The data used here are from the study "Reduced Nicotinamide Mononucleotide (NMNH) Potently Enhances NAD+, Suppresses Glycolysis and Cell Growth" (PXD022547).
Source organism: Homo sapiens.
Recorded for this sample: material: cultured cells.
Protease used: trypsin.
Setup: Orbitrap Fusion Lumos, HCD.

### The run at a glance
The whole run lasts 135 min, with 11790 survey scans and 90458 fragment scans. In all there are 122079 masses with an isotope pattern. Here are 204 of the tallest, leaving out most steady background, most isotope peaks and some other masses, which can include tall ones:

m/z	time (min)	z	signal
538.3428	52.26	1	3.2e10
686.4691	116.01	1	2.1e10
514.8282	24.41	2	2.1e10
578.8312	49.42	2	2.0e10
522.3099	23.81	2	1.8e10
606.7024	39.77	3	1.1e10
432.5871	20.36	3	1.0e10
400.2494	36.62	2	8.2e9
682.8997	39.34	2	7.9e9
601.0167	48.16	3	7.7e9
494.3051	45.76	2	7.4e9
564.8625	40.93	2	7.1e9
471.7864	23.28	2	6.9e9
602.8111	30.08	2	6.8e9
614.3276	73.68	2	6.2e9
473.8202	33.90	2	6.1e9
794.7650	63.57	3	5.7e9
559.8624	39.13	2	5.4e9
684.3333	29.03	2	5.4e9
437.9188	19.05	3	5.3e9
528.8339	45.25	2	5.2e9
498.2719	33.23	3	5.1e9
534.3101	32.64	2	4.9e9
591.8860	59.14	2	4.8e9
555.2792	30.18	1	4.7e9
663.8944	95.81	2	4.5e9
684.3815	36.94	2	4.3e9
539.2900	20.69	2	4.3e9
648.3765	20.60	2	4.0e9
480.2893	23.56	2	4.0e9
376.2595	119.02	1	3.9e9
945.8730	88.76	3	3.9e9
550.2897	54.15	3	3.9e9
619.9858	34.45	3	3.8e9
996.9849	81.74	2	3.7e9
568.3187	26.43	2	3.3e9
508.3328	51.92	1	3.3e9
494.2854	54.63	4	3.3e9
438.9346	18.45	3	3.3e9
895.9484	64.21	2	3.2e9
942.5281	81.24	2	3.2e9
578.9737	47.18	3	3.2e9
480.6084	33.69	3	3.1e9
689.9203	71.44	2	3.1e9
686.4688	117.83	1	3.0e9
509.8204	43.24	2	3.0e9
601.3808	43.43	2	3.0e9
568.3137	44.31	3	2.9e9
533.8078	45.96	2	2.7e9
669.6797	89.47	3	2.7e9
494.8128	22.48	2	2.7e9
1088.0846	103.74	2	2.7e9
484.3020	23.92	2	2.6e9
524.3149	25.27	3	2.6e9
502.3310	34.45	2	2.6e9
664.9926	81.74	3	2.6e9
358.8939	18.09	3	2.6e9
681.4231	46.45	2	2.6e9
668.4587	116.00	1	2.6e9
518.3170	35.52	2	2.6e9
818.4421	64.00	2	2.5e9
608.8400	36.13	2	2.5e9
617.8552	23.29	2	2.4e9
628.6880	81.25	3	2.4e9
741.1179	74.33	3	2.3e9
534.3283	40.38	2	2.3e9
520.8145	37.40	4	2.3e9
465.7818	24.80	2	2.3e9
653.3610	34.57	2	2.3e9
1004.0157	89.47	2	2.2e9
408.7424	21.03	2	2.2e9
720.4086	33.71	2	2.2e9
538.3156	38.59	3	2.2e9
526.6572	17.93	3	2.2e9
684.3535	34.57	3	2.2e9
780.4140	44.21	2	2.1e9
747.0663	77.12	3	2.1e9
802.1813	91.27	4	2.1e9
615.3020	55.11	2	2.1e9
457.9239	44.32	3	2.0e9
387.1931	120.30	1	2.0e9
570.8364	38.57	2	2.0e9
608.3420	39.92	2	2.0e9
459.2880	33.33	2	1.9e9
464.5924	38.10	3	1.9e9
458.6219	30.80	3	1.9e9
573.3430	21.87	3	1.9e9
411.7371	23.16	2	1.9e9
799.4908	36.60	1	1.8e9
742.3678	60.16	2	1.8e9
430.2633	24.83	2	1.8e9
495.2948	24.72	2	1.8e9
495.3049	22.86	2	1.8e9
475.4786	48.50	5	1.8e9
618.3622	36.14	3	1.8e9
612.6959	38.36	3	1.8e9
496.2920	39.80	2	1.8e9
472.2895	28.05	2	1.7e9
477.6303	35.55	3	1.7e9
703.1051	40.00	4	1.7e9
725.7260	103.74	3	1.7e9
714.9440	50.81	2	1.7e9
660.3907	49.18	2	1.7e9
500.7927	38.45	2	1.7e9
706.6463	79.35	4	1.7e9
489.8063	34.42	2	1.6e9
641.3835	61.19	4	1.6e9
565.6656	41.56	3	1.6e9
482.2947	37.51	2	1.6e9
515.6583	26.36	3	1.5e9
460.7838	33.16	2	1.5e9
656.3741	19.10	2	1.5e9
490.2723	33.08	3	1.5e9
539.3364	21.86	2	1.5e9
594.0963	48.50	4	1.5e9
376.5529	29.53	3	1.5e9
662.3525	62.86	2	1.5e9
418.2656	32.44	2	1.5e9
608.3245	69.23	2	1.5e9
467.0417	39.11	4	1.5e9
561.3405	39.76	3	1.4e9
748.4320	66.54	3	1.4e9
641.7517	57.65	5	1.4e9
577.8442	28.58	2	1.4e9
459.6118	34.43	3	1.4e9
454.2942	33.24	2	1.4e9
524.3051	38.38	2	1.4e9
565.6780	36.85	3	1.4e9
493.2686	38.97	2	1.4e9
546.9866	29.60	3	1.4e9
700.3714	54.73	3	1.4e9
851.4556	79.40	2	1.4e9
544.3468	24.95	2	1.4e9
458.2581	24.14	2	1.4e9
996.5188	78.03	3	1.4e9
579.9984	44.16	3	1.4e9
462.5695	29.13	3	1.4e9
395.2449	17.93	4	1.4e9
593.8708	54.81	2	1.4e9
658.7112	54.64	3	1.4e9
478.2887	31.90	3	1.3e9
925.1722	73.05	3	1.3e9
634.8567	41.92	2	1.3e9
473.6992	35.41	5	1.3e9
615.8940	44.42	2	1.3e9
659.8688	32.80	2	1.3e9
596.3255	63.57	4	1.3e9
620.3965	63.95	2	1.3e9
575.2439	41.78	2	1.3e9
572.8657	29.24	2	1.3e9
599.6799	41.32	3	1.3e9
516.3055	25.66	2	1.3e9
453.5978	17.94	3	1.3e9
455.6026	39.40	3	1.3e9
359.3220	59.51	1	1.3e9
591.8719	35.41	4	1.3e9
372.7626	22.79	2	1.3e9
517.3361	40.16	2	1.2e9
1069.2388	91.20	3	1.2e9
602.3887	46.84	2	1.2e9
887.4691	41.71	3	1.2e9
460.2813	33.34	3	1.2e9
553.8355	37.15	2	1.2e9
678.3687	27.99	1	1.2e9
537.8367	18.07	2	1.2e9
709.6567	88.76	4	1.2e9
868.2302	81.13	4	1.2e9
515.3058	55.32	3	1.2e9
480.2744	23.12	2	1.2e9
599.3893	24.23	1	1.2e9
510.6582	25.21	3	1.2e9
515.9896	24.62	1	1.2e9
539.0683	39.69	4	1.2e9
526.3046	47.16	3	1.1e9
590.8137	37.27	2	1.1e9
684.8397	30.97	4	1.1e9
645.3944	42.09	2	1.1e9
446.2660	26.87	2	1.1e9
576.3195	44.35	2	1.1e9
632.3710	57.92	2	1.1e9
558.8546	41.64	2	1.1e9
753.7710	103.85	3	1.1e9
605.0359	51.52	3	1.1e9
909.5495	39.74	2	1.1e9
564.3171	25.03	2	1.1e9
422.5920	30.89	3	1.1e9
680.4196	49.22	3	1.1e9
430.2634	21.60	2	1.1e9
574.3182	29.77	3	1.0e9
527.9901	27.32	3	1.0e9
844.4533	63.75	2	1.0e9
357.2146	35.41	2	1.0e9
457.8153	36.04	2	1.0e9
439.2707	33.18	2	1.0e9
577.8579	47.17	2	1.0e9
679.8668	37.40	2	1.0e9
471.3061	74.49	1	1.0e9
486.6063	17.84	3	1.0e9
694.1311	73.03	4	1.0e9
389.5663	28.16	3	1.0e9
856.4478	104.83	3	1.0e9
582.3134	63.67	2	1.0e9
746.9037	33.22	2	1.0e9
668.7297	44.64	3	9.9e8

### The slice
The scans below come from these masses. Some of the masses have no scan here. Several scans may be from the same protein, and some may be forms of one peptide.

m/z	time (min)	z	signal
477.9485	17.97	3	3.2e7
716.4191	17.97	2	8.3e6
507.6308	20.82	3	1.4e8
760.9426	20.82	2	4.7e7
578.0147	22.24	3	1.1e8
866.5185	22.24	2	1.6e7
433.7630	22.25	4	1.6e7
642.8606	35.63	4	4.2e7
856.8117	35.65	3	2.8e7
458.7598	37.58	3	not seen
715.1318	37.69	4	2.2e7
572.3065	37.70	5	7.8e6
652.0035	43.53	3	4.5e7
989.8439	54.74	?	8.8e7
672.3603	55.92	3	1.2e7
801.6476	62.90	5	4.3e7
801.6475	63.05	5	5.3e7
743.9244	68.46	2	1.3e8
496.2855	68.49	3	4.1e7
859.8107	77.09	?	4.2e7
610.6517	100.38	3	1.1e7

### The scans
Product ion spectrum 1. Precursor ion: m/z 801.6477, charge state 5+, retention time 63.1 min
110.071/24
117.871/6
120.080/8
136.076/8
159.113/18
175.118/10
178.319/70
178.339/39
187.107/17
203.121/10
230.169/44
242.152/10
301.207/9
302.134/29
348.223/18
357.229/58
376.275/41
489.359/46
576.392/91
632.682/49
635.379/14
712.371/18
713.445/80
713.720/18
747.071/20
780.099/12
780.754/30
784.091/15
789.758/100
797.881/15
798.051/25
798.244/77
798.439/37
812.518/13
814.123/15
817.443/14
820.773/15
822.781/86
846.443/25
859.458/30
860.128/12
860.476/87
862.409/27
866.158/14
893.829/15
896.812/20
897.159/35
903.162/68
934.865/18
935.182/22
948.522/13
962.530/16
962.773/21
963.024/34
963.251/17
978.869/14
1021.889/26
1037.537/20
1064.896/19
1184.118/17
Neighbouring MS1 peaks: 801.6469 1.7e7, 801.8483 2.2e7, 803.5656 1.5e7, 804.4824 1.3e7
Possible sequences:
* [TMT6plex]-ASSSGSASK[TMT6plex]SDK[TMT6plex]DLETQVIQLNEQVHSLK[TMT6plex] picked at isotope +1 98%
Identified fragments:
m/z 789.758: b17³⁺
m/z 576.392: y3
m/z 860.476: b19³⁺
m/z 822.781: b18³⁺
m/z 713.445: y4
m/z 903.162: b20³⁺
m/z 357.229: y4²⁺
m/z 632.682: b13³⁺
m/z 489.359: y2
m/z 230.169: tag ion
m/z 376.275: y1
m/z 1021.889: b23³⁺
m/z 110.071: imm H
m/z 747.071: b16³⁺
m/z 712.371: b11²⁺
m/z 348.223: y4-H2O²⁺
m/z 978.869: b22³⁺
m/z 812.518: y5
m/z 948.522: b13²⁺
m/z 242.152: internal IQ
m/z 301.207: b1

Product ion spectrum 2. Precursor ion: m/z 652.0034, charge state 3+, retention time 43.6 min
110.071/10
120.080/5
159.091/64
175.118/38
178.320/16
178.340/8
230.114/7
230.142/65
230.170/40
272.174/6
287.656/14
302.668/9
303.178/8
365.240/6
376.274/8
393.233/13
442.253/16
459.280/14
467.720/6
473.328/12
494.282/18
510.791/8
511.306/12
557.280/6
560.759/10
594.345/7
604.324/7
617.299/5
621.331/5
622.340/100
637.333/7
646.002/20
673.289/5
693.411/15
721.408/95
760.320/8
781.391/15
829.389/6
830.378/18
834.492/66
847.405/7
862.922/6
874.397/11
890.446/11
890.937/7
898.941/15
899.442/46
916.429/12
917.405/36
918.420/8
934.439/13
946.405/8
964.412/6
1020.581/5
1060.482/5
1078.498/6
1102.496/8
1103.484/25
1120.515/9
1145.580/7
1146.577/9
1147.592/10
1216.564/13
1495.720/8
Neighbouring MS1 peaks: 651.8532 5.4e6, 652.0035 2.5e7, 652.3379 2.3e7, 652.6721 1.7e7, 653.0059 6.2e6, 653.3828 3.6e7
Possible sequences:
* [TMT6plex]-YTQVLWSGSEDQRR 99%
Identified fragments:
m/z 622.340: b3
m/z 721.408: b4
m/z 834.492: b5
m/z 230.142: y3²⁺
m/z 159.091: imm W
m/z 230.170: tag ion
m/z 175.118: y1
m/z 917.405: y8-NH3
m/z 1103.484: y9-NH3
m/z 646.002: parent-H2O³⁺
m/z 494.282: b2
m/z 830.378: y7-NH3
m/z 442.253: y3-NH3
m/z 693.411: a4
m/z 781.391: y13²⁺
m/z 459.280: y3
m/z 287.656: y4²⁺
m/z 1216.564: y10-NH3
m/z 934.439: y8
m/z 393.233: b1
m/z 916.429: y8-H2O
m/z 890.446: b13²⁺
m/z 560.759: y9²⁺
m/z 1147.592: b8-NH3
m/z 1120.515: y9
m/z 1495.720: b11
m/z 1102.496: y9-H2O
m/z 230.114: internal TQ
m/z 604.324: b3-H2O
m/z 594.345: a3
m/z 847.405: y7
m/z 557.280: y4-NH3
m/z 365.240: a1
m/z 829.389: y7-H2O
m/z 467.720: y8²⁺
m/z 617.299: y10²⁺
m/z 1020.581: b6

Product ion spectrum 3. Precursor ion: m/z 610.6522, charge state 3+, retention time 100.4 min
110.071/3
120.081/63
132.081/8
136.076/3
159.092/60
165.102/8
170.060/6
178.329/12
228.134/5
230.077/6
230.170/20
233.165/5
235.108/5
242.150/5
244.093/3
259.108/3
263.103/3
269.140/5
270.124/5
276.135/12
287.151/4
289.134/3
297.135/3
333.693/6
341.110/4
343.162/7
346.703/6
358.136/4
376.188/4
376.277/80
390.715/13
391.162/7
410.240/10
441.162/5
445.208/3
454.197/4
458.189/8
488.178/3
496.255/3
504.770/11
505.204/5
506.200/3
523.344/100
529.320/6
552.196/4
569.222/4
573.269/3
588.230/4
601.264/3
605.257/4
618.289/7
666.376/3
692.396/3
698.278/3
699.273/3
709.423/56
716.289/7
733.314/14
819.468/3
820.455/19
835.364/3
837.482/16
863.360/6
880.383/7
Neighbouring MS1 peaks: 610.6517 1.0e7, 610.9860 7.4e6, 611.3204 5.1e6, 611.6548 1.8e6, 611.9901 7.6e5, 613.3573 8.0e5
Possible sequences:
* FQDNLDFIQWFK[TMT6plex] 99%
Identified fragments:
m/z 523.344: y2
m/z 376.277: y1
m/z 120.081: imm F
m/z 159.092: imm W
m/z 709.423: y3
m/z 230.170: tag ion
m/z 820.455: y4-NH3
m/z 837.482: y4
m/z 733.314: b6
m/z 276.135: b2
m/z 458.189: internal DNLD
m/z 343.162: internal DNL
m/z 618.289: b5
m/z 391.162: b3
m/z 716.289: b6-NH3
m/z 880.383: b7
m/z 863.360: b7-NH3
m/z 230.077: internal DN
m/z 346.703: y3-NH3²⁺
m/z 505.204: b4
m/z 235.108: internal DF-CO
m/z 242.150: internal IQ
m/z 228.134: internal NL
m/z 376.188: internal LDF
m/z 358.136: internal QDN
m/z 259.108: b2-NH3
m/z 819.468: y4-H2O
m/z 263.103: internal DF
m/z 601.264: b5-NH3
m/z 692.396: y3-NH3
m/z 488.178: b4-NH3
m/z 244.093: internal QD

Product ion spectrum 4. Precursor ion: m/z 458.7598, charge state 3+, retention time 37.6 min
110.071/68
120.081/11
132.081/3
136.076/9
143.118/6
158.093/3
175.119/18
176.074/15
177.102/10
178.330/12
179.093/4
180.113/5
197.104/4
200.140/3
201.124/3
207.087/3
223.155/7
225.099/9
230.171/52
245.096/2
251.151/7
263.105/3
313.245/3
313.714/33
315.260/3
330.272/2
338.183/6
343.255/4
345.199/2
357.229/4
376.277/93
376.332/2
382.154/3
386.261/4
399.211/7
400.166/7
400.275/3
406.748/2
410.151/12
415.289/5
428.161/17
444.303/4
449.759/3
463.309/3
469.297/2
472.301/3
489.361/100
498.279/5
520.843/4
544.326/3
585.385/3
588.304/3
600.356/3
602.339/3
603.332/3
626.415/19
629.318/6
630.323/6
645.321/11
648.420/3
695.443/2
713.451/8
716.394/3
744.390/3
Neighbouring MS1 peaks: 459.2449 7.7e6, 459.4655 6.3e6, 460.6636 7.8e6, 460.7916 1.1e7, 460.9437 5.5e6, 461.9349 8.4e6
Possible sequences: no peptide assigned

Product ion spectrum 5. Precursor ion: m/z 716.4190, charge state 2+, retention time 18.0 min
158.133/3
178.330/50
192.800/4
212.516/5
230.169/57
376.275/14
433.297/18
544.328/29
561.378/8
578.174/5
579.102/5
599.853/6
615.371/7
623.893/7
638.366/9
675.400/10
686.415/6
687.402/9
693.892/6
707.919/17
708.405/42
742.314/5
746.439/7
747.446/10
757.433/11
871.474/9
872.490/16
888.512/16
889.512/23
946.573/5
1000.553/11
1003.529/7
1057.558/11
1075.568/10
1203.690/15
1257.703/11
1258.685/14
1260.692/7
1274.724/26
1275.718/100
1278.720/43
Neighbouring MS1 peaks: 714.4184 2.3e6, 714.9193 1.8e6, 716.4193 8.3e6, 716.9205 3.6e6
Possible sequences:
* K[TMT6plex]ADAAANQGK[TMT6plex] 55%
* [TMT6plex]-KADAAANQGK[TMT6plex] 40%
Positional isomers that this scan does not fully resolve.
Identified fragments (best match):
m/z 230.169: tag ion
m/z 544.328: b3
m/z 433.297: y2
m/z 707.919: parent-NH3²⁺
m/z 888.512: y7
m/z 376.275: y1
m/z 757.433: b6
m/z 1057.558: y9-NH3
m/z 675.400: y4
m/z 871.474: b7
m/z 1003.529: y8
m/z 746.439: y5
m/z 615.371: b4
m/z 686.415: b5

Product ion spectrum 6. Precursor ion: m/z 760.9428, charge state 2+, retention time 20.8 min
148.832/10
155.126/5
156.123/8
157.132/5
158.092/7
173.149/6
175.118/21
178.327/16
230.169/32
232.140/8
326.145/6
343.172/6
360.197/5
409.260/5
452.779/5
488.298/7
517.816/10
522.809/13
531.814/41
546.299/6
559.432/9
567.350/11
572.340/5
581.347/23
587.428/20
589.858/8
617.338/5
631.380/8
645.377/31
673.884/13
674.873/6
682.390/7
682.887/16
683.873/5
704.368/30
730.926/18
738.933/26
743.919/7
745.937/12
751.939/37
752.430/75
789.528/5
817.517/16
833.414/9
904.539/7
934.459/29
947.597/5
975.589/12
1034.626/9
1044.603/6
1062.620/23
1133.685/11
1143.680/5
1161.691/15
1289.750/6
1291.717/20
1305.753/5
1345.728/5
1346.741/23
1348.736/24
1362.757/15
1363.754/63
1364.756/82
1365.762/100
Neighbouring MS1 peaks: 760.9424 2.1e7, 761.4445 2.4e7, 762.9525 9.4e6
Possible sequences:
* [TMT6plex]-K[TMT6plex]TESASVQGR 99%
Identified fragments:
m/z 752.430: parent-NH3²⁺
m/z 531.814: b6²⁺
m/z 751.939: parent-H2O²⁺
m/z 230.169: tag ion
m/z 645.377: b8²⁺
m/z 704.368: y7
m/z 934.459: y9
m/z 1062.620: b6
m/z 581.347: b7²⁺
m/z 175.118: y1
m/z 587.428: b1
m/z 817.517: b3
m/z 1161.691: b7
m/z 522.809: b6-H2O²⁺
m/z 673.884: b9²⁺
m/z 975.589: b5
m/z 1133.685: a7
m/z 559.432: a1
m/z 1034.626: a6
m/z 833.414: y8
m/z 232.140: y2
m/z 488.298: b5²⁺
m/z 158.092: y1-NH3
m/z 1044.603: b6-H2O
m/z 546.299: y5
m/z 1289.750: b8
m/z 343.172: y3-NH3
m/z 572.340: b7-H2O²⁺
m/z 789.528: a3
m/z 617.338: y6
m/z 360.197: y3
m/z 1143.680: b7-H2O
m/z 947.597: a5

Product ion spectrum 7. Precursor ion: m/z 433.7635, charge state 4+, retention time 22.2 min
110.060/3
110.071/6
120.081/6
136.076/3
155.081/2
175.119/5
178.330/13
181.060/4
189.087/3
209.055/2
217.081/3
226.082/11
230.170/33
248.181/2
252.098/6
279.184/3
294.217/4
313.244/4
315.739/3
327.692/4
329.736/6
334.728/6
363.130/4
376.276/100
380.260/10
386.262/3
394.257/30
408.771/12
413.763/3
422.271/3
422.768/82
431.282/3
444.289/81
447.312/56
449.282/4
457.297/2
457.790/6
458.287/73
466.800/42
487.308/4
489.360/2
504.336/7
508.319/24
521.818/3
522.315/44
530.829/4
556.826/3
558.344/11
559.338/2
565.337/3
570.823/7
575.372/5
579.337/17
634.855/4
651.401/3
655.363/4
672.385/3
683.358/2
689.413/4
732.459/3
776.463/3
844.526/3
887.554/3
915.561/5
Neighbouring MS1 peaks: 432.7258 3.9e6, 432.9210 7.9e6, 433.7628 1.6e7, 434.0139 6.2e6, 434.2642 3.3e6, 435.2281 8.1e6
Possible sequences:
* [TMT6plex]-K[TMT6plex]AEGAQNQAK[TMT6plex] 99%
Identified fragments:
m/z 376.276: y1
m/z 422.768: b4²⁺
m/z 458.287: b5²⁺
m/z 447.312: y2
m/z 522.315: b6²⁺
m/z 230.170: tag ion
m/z 394.257: b3²⁺
m/z 579.337: b7²⁺
m/z 558.344: y3-NH3
m/z 570.823: b7-NH3²⁺
m/z 329.736: b2²⁺
m/z 575.372: y3
m/z 915.561: b5
m/z 634.855: b8-NH3²⁺
m/z 449.282: b5-H2O²⁺
m/z 294.217: b1²⁺
m/z 689.413: y4
m/z 413.763: b4-H2O²⁺
m/z 844.526: b4
m/z 672.385: y4-NH3

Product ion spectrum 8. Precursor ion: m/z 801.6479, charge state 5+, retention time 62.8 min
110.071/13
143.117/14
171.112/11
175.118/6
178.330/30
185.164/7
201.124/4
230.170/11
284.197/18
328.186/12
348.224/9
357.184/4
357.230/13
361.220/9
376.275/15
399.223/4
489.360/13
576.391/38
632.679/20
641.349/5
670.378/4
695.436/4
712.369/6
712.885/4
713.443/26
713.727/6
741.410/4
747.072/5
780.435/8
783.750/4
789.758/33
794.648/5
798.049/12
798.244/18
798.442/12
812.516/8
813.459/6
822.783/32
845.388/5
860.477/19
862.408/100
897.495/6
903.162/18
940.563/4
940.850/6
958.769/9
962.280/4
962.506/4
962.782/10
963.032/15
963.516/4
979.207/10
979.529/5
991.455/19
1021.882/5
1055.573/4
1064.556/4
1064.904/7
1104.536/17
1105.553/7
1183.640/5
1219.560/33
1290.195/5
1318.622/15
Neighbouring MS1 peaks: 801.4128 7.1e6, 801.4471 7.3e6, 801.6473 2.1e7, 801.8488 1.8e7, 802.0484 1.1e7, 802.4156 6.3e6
Possible sequences:
* [TMT6plex]-ASSSGSASK[TMT6plex]SDK[TMT6plex]DLETQVIQLNEQVHSLK[TMT6plex] picked at isotope +1 98%
Identified fragments:
m/z 576.391: y3
m/z 789.758: b17³⁺
m/z 822.783: b18³⁺
m/z 713.443: y4
m/z 632.679: b13³⁺
m/z 860.477: b19³⁺
m/z 798.244: parent-NH3⁵⁺ iso1
m/z 903.162: b20³⁺
m/z 376.275: y1
m/z 489.360: y2
m/z 110.071: imm H
m/z 357.230: y4²⁺
m/z 798.049: parent-NH3⁵⁺
m/z 798.442: parent-NH3⁵⁺ iso2
m/z 230.170: tag ion
m/z 348.224: y4-H2O²⁺
m/z 812.516: y5
m/z 712.369: b11²⁺
m/z 940.850: b21³⁺
m/z 747.072: b16³⁺
m/z 1290.195: b19²⁺
m/z 1183.640: y8
m/z 1021.882: b23³⁺
m/z 741.410: y28⁵⁺
m/z 695.436: y4-H2O
m/z 670.378: b14³⁺
m/z 1064.556: b24³⁺
m/z 940.563: y6

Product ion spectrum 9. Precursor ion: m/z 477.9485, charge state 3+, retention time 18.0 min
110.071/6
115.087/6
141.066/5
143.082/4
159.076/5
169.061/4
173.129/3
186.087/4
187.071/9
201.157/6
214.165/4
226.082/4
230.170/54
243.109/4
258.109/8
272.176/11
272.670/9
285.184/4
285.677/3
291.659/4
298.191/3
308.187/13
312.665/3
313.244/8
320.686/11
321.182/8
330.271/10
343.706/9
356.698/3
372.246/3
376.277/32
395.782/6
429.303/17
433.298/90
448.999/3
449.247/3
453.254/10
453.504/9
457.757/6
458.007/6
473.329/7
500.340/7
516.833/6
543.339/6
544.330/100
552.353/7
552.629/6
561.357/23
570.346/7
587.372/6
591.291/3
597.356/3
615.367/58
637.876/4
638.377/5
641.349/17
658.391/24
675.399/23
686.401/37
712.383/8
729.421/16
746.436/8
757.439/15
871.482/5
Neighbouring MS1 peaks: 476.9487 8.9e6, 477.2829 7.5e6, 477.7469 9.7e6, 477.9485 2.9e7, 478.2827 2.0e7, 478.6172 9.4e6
Possible sequences:
* K[TMT6plex]ADAAANQGK[TMT6plex] 98%
Identified fragments:
m/z 544.330: b3
m/z 433.298: y2
m/z 615.367: b4
m/z 230.170: tag ion
m/z 686.401: b5
m/z 376.277: y1
m/z 561.357: y3
m/z 675.399: y4
m/z 429.303: b2
m/z 757.439: b6
m/z 308.187: b4²⁺
m/z 330.271: a1
m/z 343.706: b5²⁺
m/z 272.670: b3²⁺
m/z 187.071: internal AD
m/z 258.109: internal ADA
m/z 746.436: y5
m/z 115.087: internal AA-CO
m/z 587.372: a4
m/z 871.482: b7
m/z 159.076: internal AD-CO
m/z 186.087: internal AN
m/z 243.109: internal NQ
m/z 143.082: internal AA
m/z 597.356: b4-H2O

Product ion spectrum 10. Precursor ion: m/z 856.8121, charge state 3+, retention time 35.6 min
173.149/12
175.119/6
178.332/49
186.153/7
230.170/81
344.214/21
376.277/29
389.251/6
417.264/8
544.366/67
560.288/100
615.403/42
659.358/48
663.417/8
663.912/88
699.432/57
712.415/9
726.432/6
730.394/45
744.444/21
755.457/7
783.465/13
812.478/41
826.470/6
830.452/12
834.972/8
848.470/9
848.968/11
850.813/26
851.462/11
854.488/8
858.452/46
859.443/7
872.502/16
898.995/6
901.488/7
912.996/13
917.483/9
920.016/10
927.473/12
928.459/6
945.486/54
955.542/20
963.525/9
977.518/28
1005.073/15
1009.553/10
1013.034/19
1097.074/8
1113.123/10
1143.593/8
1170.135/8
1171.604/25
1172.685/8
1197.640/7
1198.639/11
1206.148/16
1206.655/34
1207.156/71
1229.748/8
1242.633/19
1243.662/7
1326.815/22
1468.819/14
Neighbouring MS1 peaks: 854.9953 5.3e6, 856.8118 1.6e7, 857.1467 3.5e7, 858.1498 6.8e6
Possible sequences:
* [TMT6plex]-NTDVAQSPEAPK[TMT6plex]QEAPAK[TMT6plex] 99%
Identified fragments:
m/z 560.288: b3
m/z 663.912: y8²⁺
m/z 230.170: tag ion
m/z 544.366: y3
m/z 699.432: y9²⁺
m/z 945.486: b7
m/z 659.358: b4
m/z 858.452: b6
m/z 730.394: b5
m/z 615.403: y4
m/z 812.478: y11²⁺
m/z 376.277: y1
m/z 977.518: b14²⁺
m/z 850.813: parent-H2O³⁺
m/z 1326.815: y8
m/z 344.214: b1
m/z 744.444: y5
m/z 955.542: y14²⁺
m/z 1013.034: b15²⁺
m/z 872.502: y6
m/z 1005.073: y15²⁺
m/z 912.996: b13²⁺
m/z 830.452: a6
m/z 927.473: b7-H2O
m/z 848.968: b12²⁺
m/z 920.016: y13²⁺
m/z 1113.123: y17²⁺
m/z 712.415: internal PK[TMT6plex]QE
m/z 917.483: a7
m/z 417.264: a2
m/z 1097.074: b17²⁺
m/z 854.488: y6-H2O
m/z 726.432: y5-H2O
m/z 928.459: b7-NH3

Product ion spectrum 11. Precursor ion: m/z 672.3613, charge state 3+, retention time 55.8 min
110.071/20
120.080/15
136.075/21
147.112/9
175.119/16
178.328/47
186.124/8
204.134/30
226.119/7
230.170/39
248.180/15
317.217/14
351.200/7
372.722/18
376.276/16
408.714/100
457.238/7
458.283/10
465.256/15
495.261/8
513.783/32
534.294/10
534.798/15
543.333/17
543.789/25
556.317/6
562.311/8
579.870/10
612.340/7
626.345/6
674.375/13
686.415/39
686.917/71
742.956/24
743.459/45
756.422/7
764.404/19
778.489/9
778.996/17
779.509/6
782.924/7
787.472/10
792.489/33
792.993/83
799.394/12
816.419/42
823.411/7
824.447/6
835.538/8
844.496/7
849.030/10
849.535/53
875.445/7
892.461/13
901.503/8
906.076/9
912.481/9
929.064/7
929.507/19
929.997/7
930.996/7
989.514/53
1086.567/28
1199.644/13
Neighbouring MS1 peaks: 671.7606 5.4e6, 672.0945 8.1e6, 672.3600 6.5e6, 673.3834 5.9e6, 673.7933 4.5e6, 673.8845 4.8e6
Possible sequences:
* [TMT6plex]-RWEDLPPQAQNYIR 99%
Identified fragments:
m/z 408.714: b4²⁺
m/z 989.514: y8
m/z 816.419: b4
m/z 230.170: tag ion
m/z 513.783: b6²⁺
m/z 1086.567: y9
m/z 543.789: y9²⁺
m/z 136.075: imm Y
m/z 764.404: y6
m/z 929.507: b5
m/z 175.119: y1
m/z 465.256: b5²⁺
m/z 1199.644: y10
m/z 892.461: y7
m/z 799.394: b4-NH3
m/z 912.481: b5-NH3
m/z 562.311: b7²⁺
m/z 495.261: y8²⁺
m/z 901.503: a5
m/z 351.200: b3²⁺
m/z 875.445: y7-NH3
m/z 626.345: b8²⁺

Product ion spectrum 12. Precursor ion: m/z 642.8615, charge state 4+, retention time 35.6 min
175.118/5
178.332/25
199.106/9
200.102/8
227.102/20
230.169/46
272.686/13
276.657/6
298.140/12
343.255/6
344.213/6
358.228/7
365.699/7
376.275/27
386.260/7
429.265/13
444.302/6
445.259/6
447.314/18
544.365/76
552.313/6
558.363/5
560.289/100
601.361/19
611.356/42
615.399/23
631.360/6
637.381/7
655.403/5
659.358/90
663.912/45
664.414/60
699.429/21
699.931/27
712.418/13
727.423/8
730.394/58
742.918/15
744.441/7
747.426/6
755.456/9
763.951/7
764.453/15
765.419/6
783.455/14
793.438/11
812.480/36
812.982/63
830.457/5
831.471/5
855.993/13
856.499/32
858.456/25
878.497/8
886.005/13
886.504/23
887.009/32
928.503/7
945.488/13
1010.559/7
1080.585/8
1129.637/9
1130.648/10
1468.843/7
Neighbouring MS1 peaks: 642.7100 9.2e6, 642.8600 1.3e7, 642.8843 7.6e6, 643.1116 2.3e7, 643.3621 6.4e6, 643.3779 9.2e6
The same neutral mass as scan 10, in a different charge state and at about the same time. Shared peaks include scan 10's b7, y1, y3, y4, y5, y8²⁺, y9²⁺ and y11²⁺.
Possible sequences:
* [TMT6plex]-NTDVAQSPEAPK[TMT6plex]QEAPAK[TMT6plex] 99%
Identified fragments:
m/z 560.289: b3
m/z 659.358: b4
m/z 544.365: y3
m/z 812.982: y11²⁺ iso1
m/z 664.414: y8²⁺ iso1
m/z 730.394: b5
m/z 230.169: tag ion
m/z 663.912: y8²⁺
m/z 812.480: y11²⁺
m/z 699.931: y9²⁺ iso1
m/z 376.275: y1
m/z 858.456: b6
m/z 615.399: y4
m/z 699.429: y9²⁺
m/z 227.102: internal PE
m/z 447.314: y2
m/z 783.455: internal PK[TMT6plex]QEA
m/z 855.993: y12²⁺
m/z 272.686: y3²⁺
m/z 712.418: internal PK[TMT6plex]QE
m/z 945.488: b7
m/z 298.140: internal PEA
m/z 199.106: internal PE-CO
m/z 727.423: y5-NH3
m/z 200.102: internal AQ
m/z 763.951: y10²⁺
m/z 744.441: y5
m/z 631.360: a4
m/z 344.213: b1
m/z 445.259: b2
m/z 655.403: y8-NH3²⁺
m/z 830.457: a6

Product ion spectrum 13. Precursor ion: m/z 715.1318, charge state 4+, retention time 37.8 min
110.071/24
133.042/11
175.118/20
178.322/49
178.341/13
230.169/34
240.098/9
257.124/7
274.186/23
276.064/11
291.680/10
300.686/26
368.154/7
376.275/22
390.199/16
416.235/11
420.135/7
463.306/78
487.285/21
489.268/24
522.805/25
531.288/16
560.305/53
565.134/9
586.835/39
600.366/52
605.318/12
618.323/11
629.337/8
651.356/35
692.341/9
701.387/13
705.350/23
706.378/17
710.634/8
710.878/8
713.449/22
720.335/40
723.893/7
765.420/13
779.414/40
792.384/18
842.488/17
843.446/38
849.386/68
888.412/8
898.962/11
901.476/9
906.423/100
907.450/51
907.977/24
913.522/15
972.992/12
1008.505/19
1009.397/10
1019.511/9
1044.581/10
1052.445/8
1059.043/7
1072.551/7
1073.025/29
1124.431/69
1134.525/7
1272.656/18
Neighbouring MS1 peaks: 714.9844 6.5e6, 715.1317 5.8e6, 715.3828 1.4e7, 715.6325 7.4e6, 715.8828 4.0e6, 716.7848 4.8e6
Possible sequences:
* [TMT6plex]-ADAEK[TMT6plex]AQEQQQQMAELHSK[TMT6plex] 99%
Identified fragments:
m/z 463.306: y2
m/z 600.366: y3
m/z 907.450: y13²⁺
m/z 779.414: b10²⁺
m/z 586.835: b7²⁺
m/z 843.446: b11²⁺
m/z 651.356: b8²⁺
m/z 230.169: tag ion
m/z 1073.025: b15²⁺
m/z 300.686: y3²⁺
m/z 522.805: b6²⁺
m/z 110.071: imm H
m/z 376.275: y1
m/z 713.449: y4
m/z 487.285: b5²⁺
m/z 1008.505: b14²⁺
m/z 842.488: y5
m/z 706.378: b9-H2O²⁺
m/z 913.522: y6
m/z 972.992: b13²⁺
m/z 416.235: b2
m/z 898.962: b12-NH3²⁺
m/z 291.680: y3-H2O²⁺
m/z 1044.581: y7
m/z 710.878: parent-NH3⁴⁺
m/z 710.634: parent-H2O⁴⁺
m/z 257.124: internal QQ
Likely co-fragmented peptide: [TMT6plex]-C[Carbamidomethyl]VAC[Carbamidomethyl]EC[Carbamidomethyl]DLGGSSSGAEVR [z=3] - y1 175.118, y2 274.186, b2 489.268, y5 531.288, b3 560.305, y7 705.350, b4 720.335, y8 792.384, y10 906.423, y11 1019.511, b7 1124.431

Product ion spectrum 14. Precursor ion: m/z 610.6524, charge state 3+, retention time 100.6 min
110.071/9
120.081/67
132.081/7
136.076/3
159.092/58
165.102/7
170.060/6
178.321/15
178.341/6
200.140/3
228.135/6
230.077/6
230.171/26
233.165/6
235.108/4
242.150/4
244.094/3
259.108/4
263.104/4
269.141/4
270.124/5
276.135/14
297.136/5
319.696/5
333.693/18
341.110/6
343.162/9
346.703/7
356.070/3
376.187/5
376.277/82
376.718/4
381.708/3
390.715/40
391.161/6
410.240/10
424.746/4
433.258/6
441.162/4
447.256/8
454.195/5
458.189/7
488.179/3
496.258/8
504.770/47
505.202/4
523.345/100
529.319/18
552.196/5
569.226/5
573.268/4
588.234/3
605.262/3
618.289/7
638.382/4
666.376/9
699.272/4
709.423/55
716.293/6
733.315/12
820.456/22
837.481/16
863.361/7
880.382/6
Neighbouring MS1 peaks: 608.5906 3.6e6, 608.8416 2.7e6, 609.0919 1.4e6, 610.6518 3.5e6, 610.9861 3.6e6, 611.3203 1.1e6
The same precursor as scan 3 and at about the same time. Shared peaks include that scan's b4, b5, b6, b7, y1, y2, y3 and y4.
Possible sequences:
* FQDNLDFIQWFK[TMT6plex] 99%
Identified fragments:
m/z 523.345: y2
m/z 376.277: y1
m/z 120.081: imm F
m/z 159.092: imm W
m/z 709.423: y3
m/z 230.171: tag ion
m/z 820.456: y4-NH3
m/z 837.481: y4
m/z 276.135: b2
m/z 733.315: b6
m/z 343.162: internal DNL
m/z 863.361: b7-NH3
m/z 618.289: b5
m/z 458.189: internal DNLD
m/z 346.703: y3-NH3²⁺
m/z 391.161: b3
m/z 230.077: internal DN
m/z 716.293: b6-NH3
m/z 228.135: internal NL
m/z 880.382: b7
m/z 376.187: internal LDF
m/z 259.108: b2-NH3
m/z 263.104: internal DF
m/z 242.150: internal IQ
m/z 505.202: b4
m/z 235.108: internal DF-CO
m/z 488.179: b4-NH3
m/z 244.094: internal QD
m/z 200.140: internal NL-CO

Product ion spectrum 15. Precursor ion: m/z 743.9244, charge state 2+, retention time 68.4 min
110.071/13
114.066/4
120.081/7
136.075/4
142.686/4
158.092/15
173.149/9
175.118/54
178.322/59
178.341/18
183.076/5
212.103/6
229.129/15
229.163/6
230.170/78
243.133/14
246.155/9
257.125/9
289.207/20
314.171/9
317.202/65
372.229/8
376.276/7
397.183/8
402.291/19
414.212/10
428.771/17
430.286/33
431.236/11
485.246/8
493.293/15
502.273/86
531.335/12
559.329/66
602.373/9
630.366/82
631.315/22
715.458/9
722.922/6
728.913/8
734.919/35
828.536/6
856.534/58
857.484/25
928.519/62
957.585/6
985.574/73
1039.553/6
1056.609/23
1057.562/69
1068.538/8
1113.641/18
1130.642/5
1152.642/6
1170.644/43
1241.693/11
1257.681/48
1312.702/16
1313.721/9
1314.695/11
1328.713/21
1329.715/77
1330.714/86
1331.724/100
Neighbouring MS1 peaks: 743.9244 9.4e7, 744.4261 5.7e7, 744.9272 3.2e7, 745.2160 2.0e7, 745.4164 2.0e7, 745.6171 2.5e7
Possible sequences:
* [TMT6plex]-SIEALLEAGQAR 99%
Identified fragments:
m/z 502.273: y5
m/z 630.366: b4
m/z 230.170: tag ion
m/z 985.574: b7
m/z 1057.562: y10
m/z 559.329: b3
m/z 317.202: b1
m/z 928.519: y9
m/z 856.534: b6
m/z 175.118: y1
m/z 1170.644: y11
m/z 734.919: parent-H2O²⁺
m/z 430.286: b2
m/z 857.484: y8
m/z 1056.609: b8
m/z 631.315: y6
m/z 289.207: a1
m/z 402.291: a2
m/z 1113.641: b9
m/z 229.129: y2-NH3
m/z 158.092: y1-NH3
m/z 243.133: internal IE
m/z 531.335: a3
m/z 1241.693: b10
m/z 431.236: y4
m/z 414.212: y4-NH3
m/z 246.155: y2
m/z 602.373: a4
m/z 257.125: internal AGQ
m/z 314.171: internal IEA
m/z 485.246: y5-NH3
m/z 957.585: a7
m/z 1039.553: y10-H2O
m/z 1152.642: y11-H2O
m/z 828.536: a6

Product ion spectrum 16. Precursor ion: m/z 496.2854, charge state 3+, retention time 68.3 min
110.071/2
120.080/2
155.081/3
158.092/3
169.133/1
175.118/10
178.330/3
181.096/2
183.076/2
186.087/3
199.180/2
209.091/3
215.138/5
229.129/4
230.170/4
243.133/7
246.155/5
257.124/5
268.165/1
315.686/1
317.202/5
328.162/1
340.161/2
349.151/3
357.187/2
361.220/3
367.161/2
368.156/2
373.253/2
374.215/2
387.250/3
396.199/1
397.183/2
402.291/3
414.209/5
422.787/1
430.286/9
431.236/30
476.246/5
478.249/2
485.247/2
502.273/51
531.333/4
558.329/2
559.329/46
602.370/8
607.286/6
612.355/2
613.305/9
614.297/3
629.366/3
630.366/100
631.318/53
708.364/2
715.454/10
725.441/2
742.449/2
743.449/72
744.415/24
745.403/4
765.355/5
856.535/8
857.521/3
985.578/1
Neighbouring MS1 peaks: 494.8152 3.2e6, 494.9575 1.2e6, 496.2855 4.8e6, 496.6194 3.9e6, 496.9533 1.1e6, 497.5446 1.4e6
The same neutral mass as scan 15, in a different charge state and at about the same time. Shared peaks include that scan's b4, b6, b7, y1, y2, y4, y5 and y6.
Possible sequences:
* [TMT6plex]-SIEALLEAGQAR 99%
Identified fragments:
m/z 630.366: b4
m/z 743.449: b5
m/z 631.318: y6
m/z 502.273: y5
m/z 559.329: b3
m/z 431.236: y4
m/z 175.118: y1
m/z 715.454: a5
m/z 613.305: y6-H2O
m/z 430.286: b2
m/z 602.370: a4
m/z 856.535: b6
m/z 243.133: internal IE
m/z 257.124: internal AGQ
m/z 246.155: y2
m/z 317.202: b1
m/z 215.138: internal IE-CO
m/z 414.209: y4-NH3
m/z 230.170: tag ion
m/z 229.129: y2-NH3
m/z 531.333: a3
m/z 186.087: internal GQ
m/z 158.092: y1-NH3
m/z 402.291: a2
m/z 485.247: y5-NH3
m/z 374.215: y3
m/z 612.355: b4-H2O
m/z 357.187: y3-NH3
m/z 725.441: b5-H2O
m/z 985.578: b7
m/z 328.162: internal AGQA

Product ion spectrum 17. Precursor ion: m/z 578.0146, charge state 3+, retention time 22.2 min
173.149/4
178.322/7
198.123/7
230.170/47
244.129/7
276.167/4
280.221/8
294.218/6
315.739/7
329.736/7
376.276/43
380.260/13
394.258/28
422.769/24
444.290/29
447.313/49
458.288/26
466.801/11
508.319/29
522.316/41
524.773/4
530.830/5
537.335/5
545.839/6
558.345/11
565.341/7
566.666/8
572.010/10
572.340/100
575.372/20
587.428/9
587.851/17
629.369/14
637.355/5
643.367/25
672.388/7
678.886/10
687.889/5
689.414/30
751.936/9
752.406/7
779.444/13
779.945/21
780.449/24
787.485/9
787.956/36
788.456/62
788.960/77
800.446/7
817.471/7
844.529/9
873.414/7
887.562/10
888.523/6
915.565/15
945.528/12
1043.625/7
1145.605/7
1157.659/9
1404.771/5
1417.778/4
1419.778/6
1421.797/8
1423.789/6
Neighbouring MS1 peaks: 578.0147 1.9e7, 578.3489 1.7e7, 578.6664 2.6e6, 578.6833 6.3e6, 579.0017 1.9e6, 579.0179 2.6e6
Same neutral mass as scan 7, at another charge and at about the same time. Recurring here: that scan's b4²⁺, b5, b5²⁺, b6²⁺, y1, y2, y3 and y4.
Possible sequences:
* [TMT6plex]-K[TMT6plex]AEGAQNQAK[TMT6plex] 99%
Identified fragments:
m/z 572.340: parent-NH3³⁺
m/z 447.313: y2
m/z 230.170: tag ion
m/z 376.276: y1
m/z 522.316: b6²⁺
m/z 689.414: y4
m/z 394.258: b3²⁺
m/z 458.288: b5²⁺
m/z 643.367: b8²⁺
m/z 422.769: b4²⁺
m/z 575.372: y3
m/z 915.565: b5
m/z 945.528: y7
m/z 558.345: y3-NH3
m/z 678.886: b9²⁺
m/z 572.010: parent-H2O³⁺
m/z 1157.659: b7
m/z 587.428: b1
m/z 844.529: b4
m/z 1043.625: b6
m/z 817.471: y5
m/z 800.446: y5-NH3
m/z 672.388: y4-NH3
m/z 329.736: b2²⁺
m/z 1145.605: y9
m/z 294.218: b1²⁺

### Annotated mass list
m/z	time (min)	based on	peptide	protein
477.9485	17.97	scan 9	K[TMT6plex]ADAAANQGK[TMT6plex]	RRBP1
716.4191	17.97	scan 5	K[TMT6plex]ADAAANQGK[TMT6plex] (site uncertain)	RRBP1
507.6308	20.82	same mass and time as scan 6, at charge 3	[TMT6plex]-K[TMT6plex]TESASVQGR	RRBP1
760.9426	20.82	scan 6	[TMT6plex]-K[TMT6plex]TESASVQGR	RRBP1
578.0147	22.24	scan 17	[TMT6plex]-K[TMT6plex]AEGAQNQAK[TMT6plex]	RRBP1
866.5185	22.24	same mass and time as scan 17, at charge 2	[TMT6plex]-K[TMT6plex]AEGAQNQAK[TMT6plex]	RRBP1
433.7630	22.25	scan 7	[TMT6plex]-K[TMT6plex]AEGAQNQAK[TMT6plex]	RRBP1
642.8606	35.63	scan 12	[TMT6plex]-NTDVAQSPEAPK[TMT6plex]QEAPAK[TMT6plex]	RRBP1
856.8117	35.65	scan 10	[TMT6plex]-NTDVAQSPEAPK[TMT6plex]QEAPAK[TMT6plex]	RRBP1
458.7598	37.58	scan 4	unknown	-
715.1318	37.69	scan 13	[TMT6plex]-ADAEK[TMT6plex]AQEQQQQMAELHSK[TMT6plex]	RRBP1
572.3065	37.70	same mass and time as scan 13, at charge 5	[TMT6plex]-ADAEK[TMT6plex]AQEQQQQMAELHSK[TMT6plex]	RRBP1
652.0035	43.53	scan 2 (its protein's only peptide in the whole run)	[TMT6plex]-YTQVLWSGSEDQRR	ITGA3 (rests on one peptide)
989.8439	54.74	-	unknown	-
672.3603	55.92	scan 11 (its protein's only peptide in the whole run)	[TMT6plex]-RWEDLPPQAQNYIR	ADSS1 (rests on one peptide)
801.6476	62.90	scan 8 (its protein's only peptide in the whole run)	[TMT6plex]-ASSSGSASK[TMT6plex]SDK[TMT6plex]DLETQVIQLNEQVHSLK[TMT6plex] picked at isotope +1	MAPRE2 (rests on one peptide)
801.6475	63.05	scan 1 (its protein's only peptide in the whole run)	[TMT6plex]-ASSSGSASK[TMT6plex]SDK[TMT6plex]DLETQVIQLNEQVHSLK[TMT6plex] picked at isotope +1	MAPRE2 (rests on one peptide)
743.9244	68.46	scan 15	[TMT6plex]-SIEALLEAGQAR	RRBP1
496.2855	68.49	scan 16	[TMT6plex]-SIEALLEAGQAR	RRBP1
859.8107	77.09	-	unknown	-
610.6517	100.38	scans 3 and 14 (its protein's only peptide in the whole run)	FQDNLDFIQWFK[TMT6plex]	MAPRE2 (rests on one peptide)

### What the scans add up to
- Scans 1, 3, 8 and 14: 2 peptides of Microtubule-associated protein RP/EB family member 2 (MAPRE2, Q15555). These scans cover residues 144-155 and 227-255 of its 327 residues.
- Scans 5, 6, 7, 9, 10, 12, 13, 15, 16 and 17: 6 peptides of Ribosome-binding protein 1 (RRBP1, Q9P2E9). These scans cover residues 291-300, 589-626, 903-921 and 959-970 of its 1410 residues.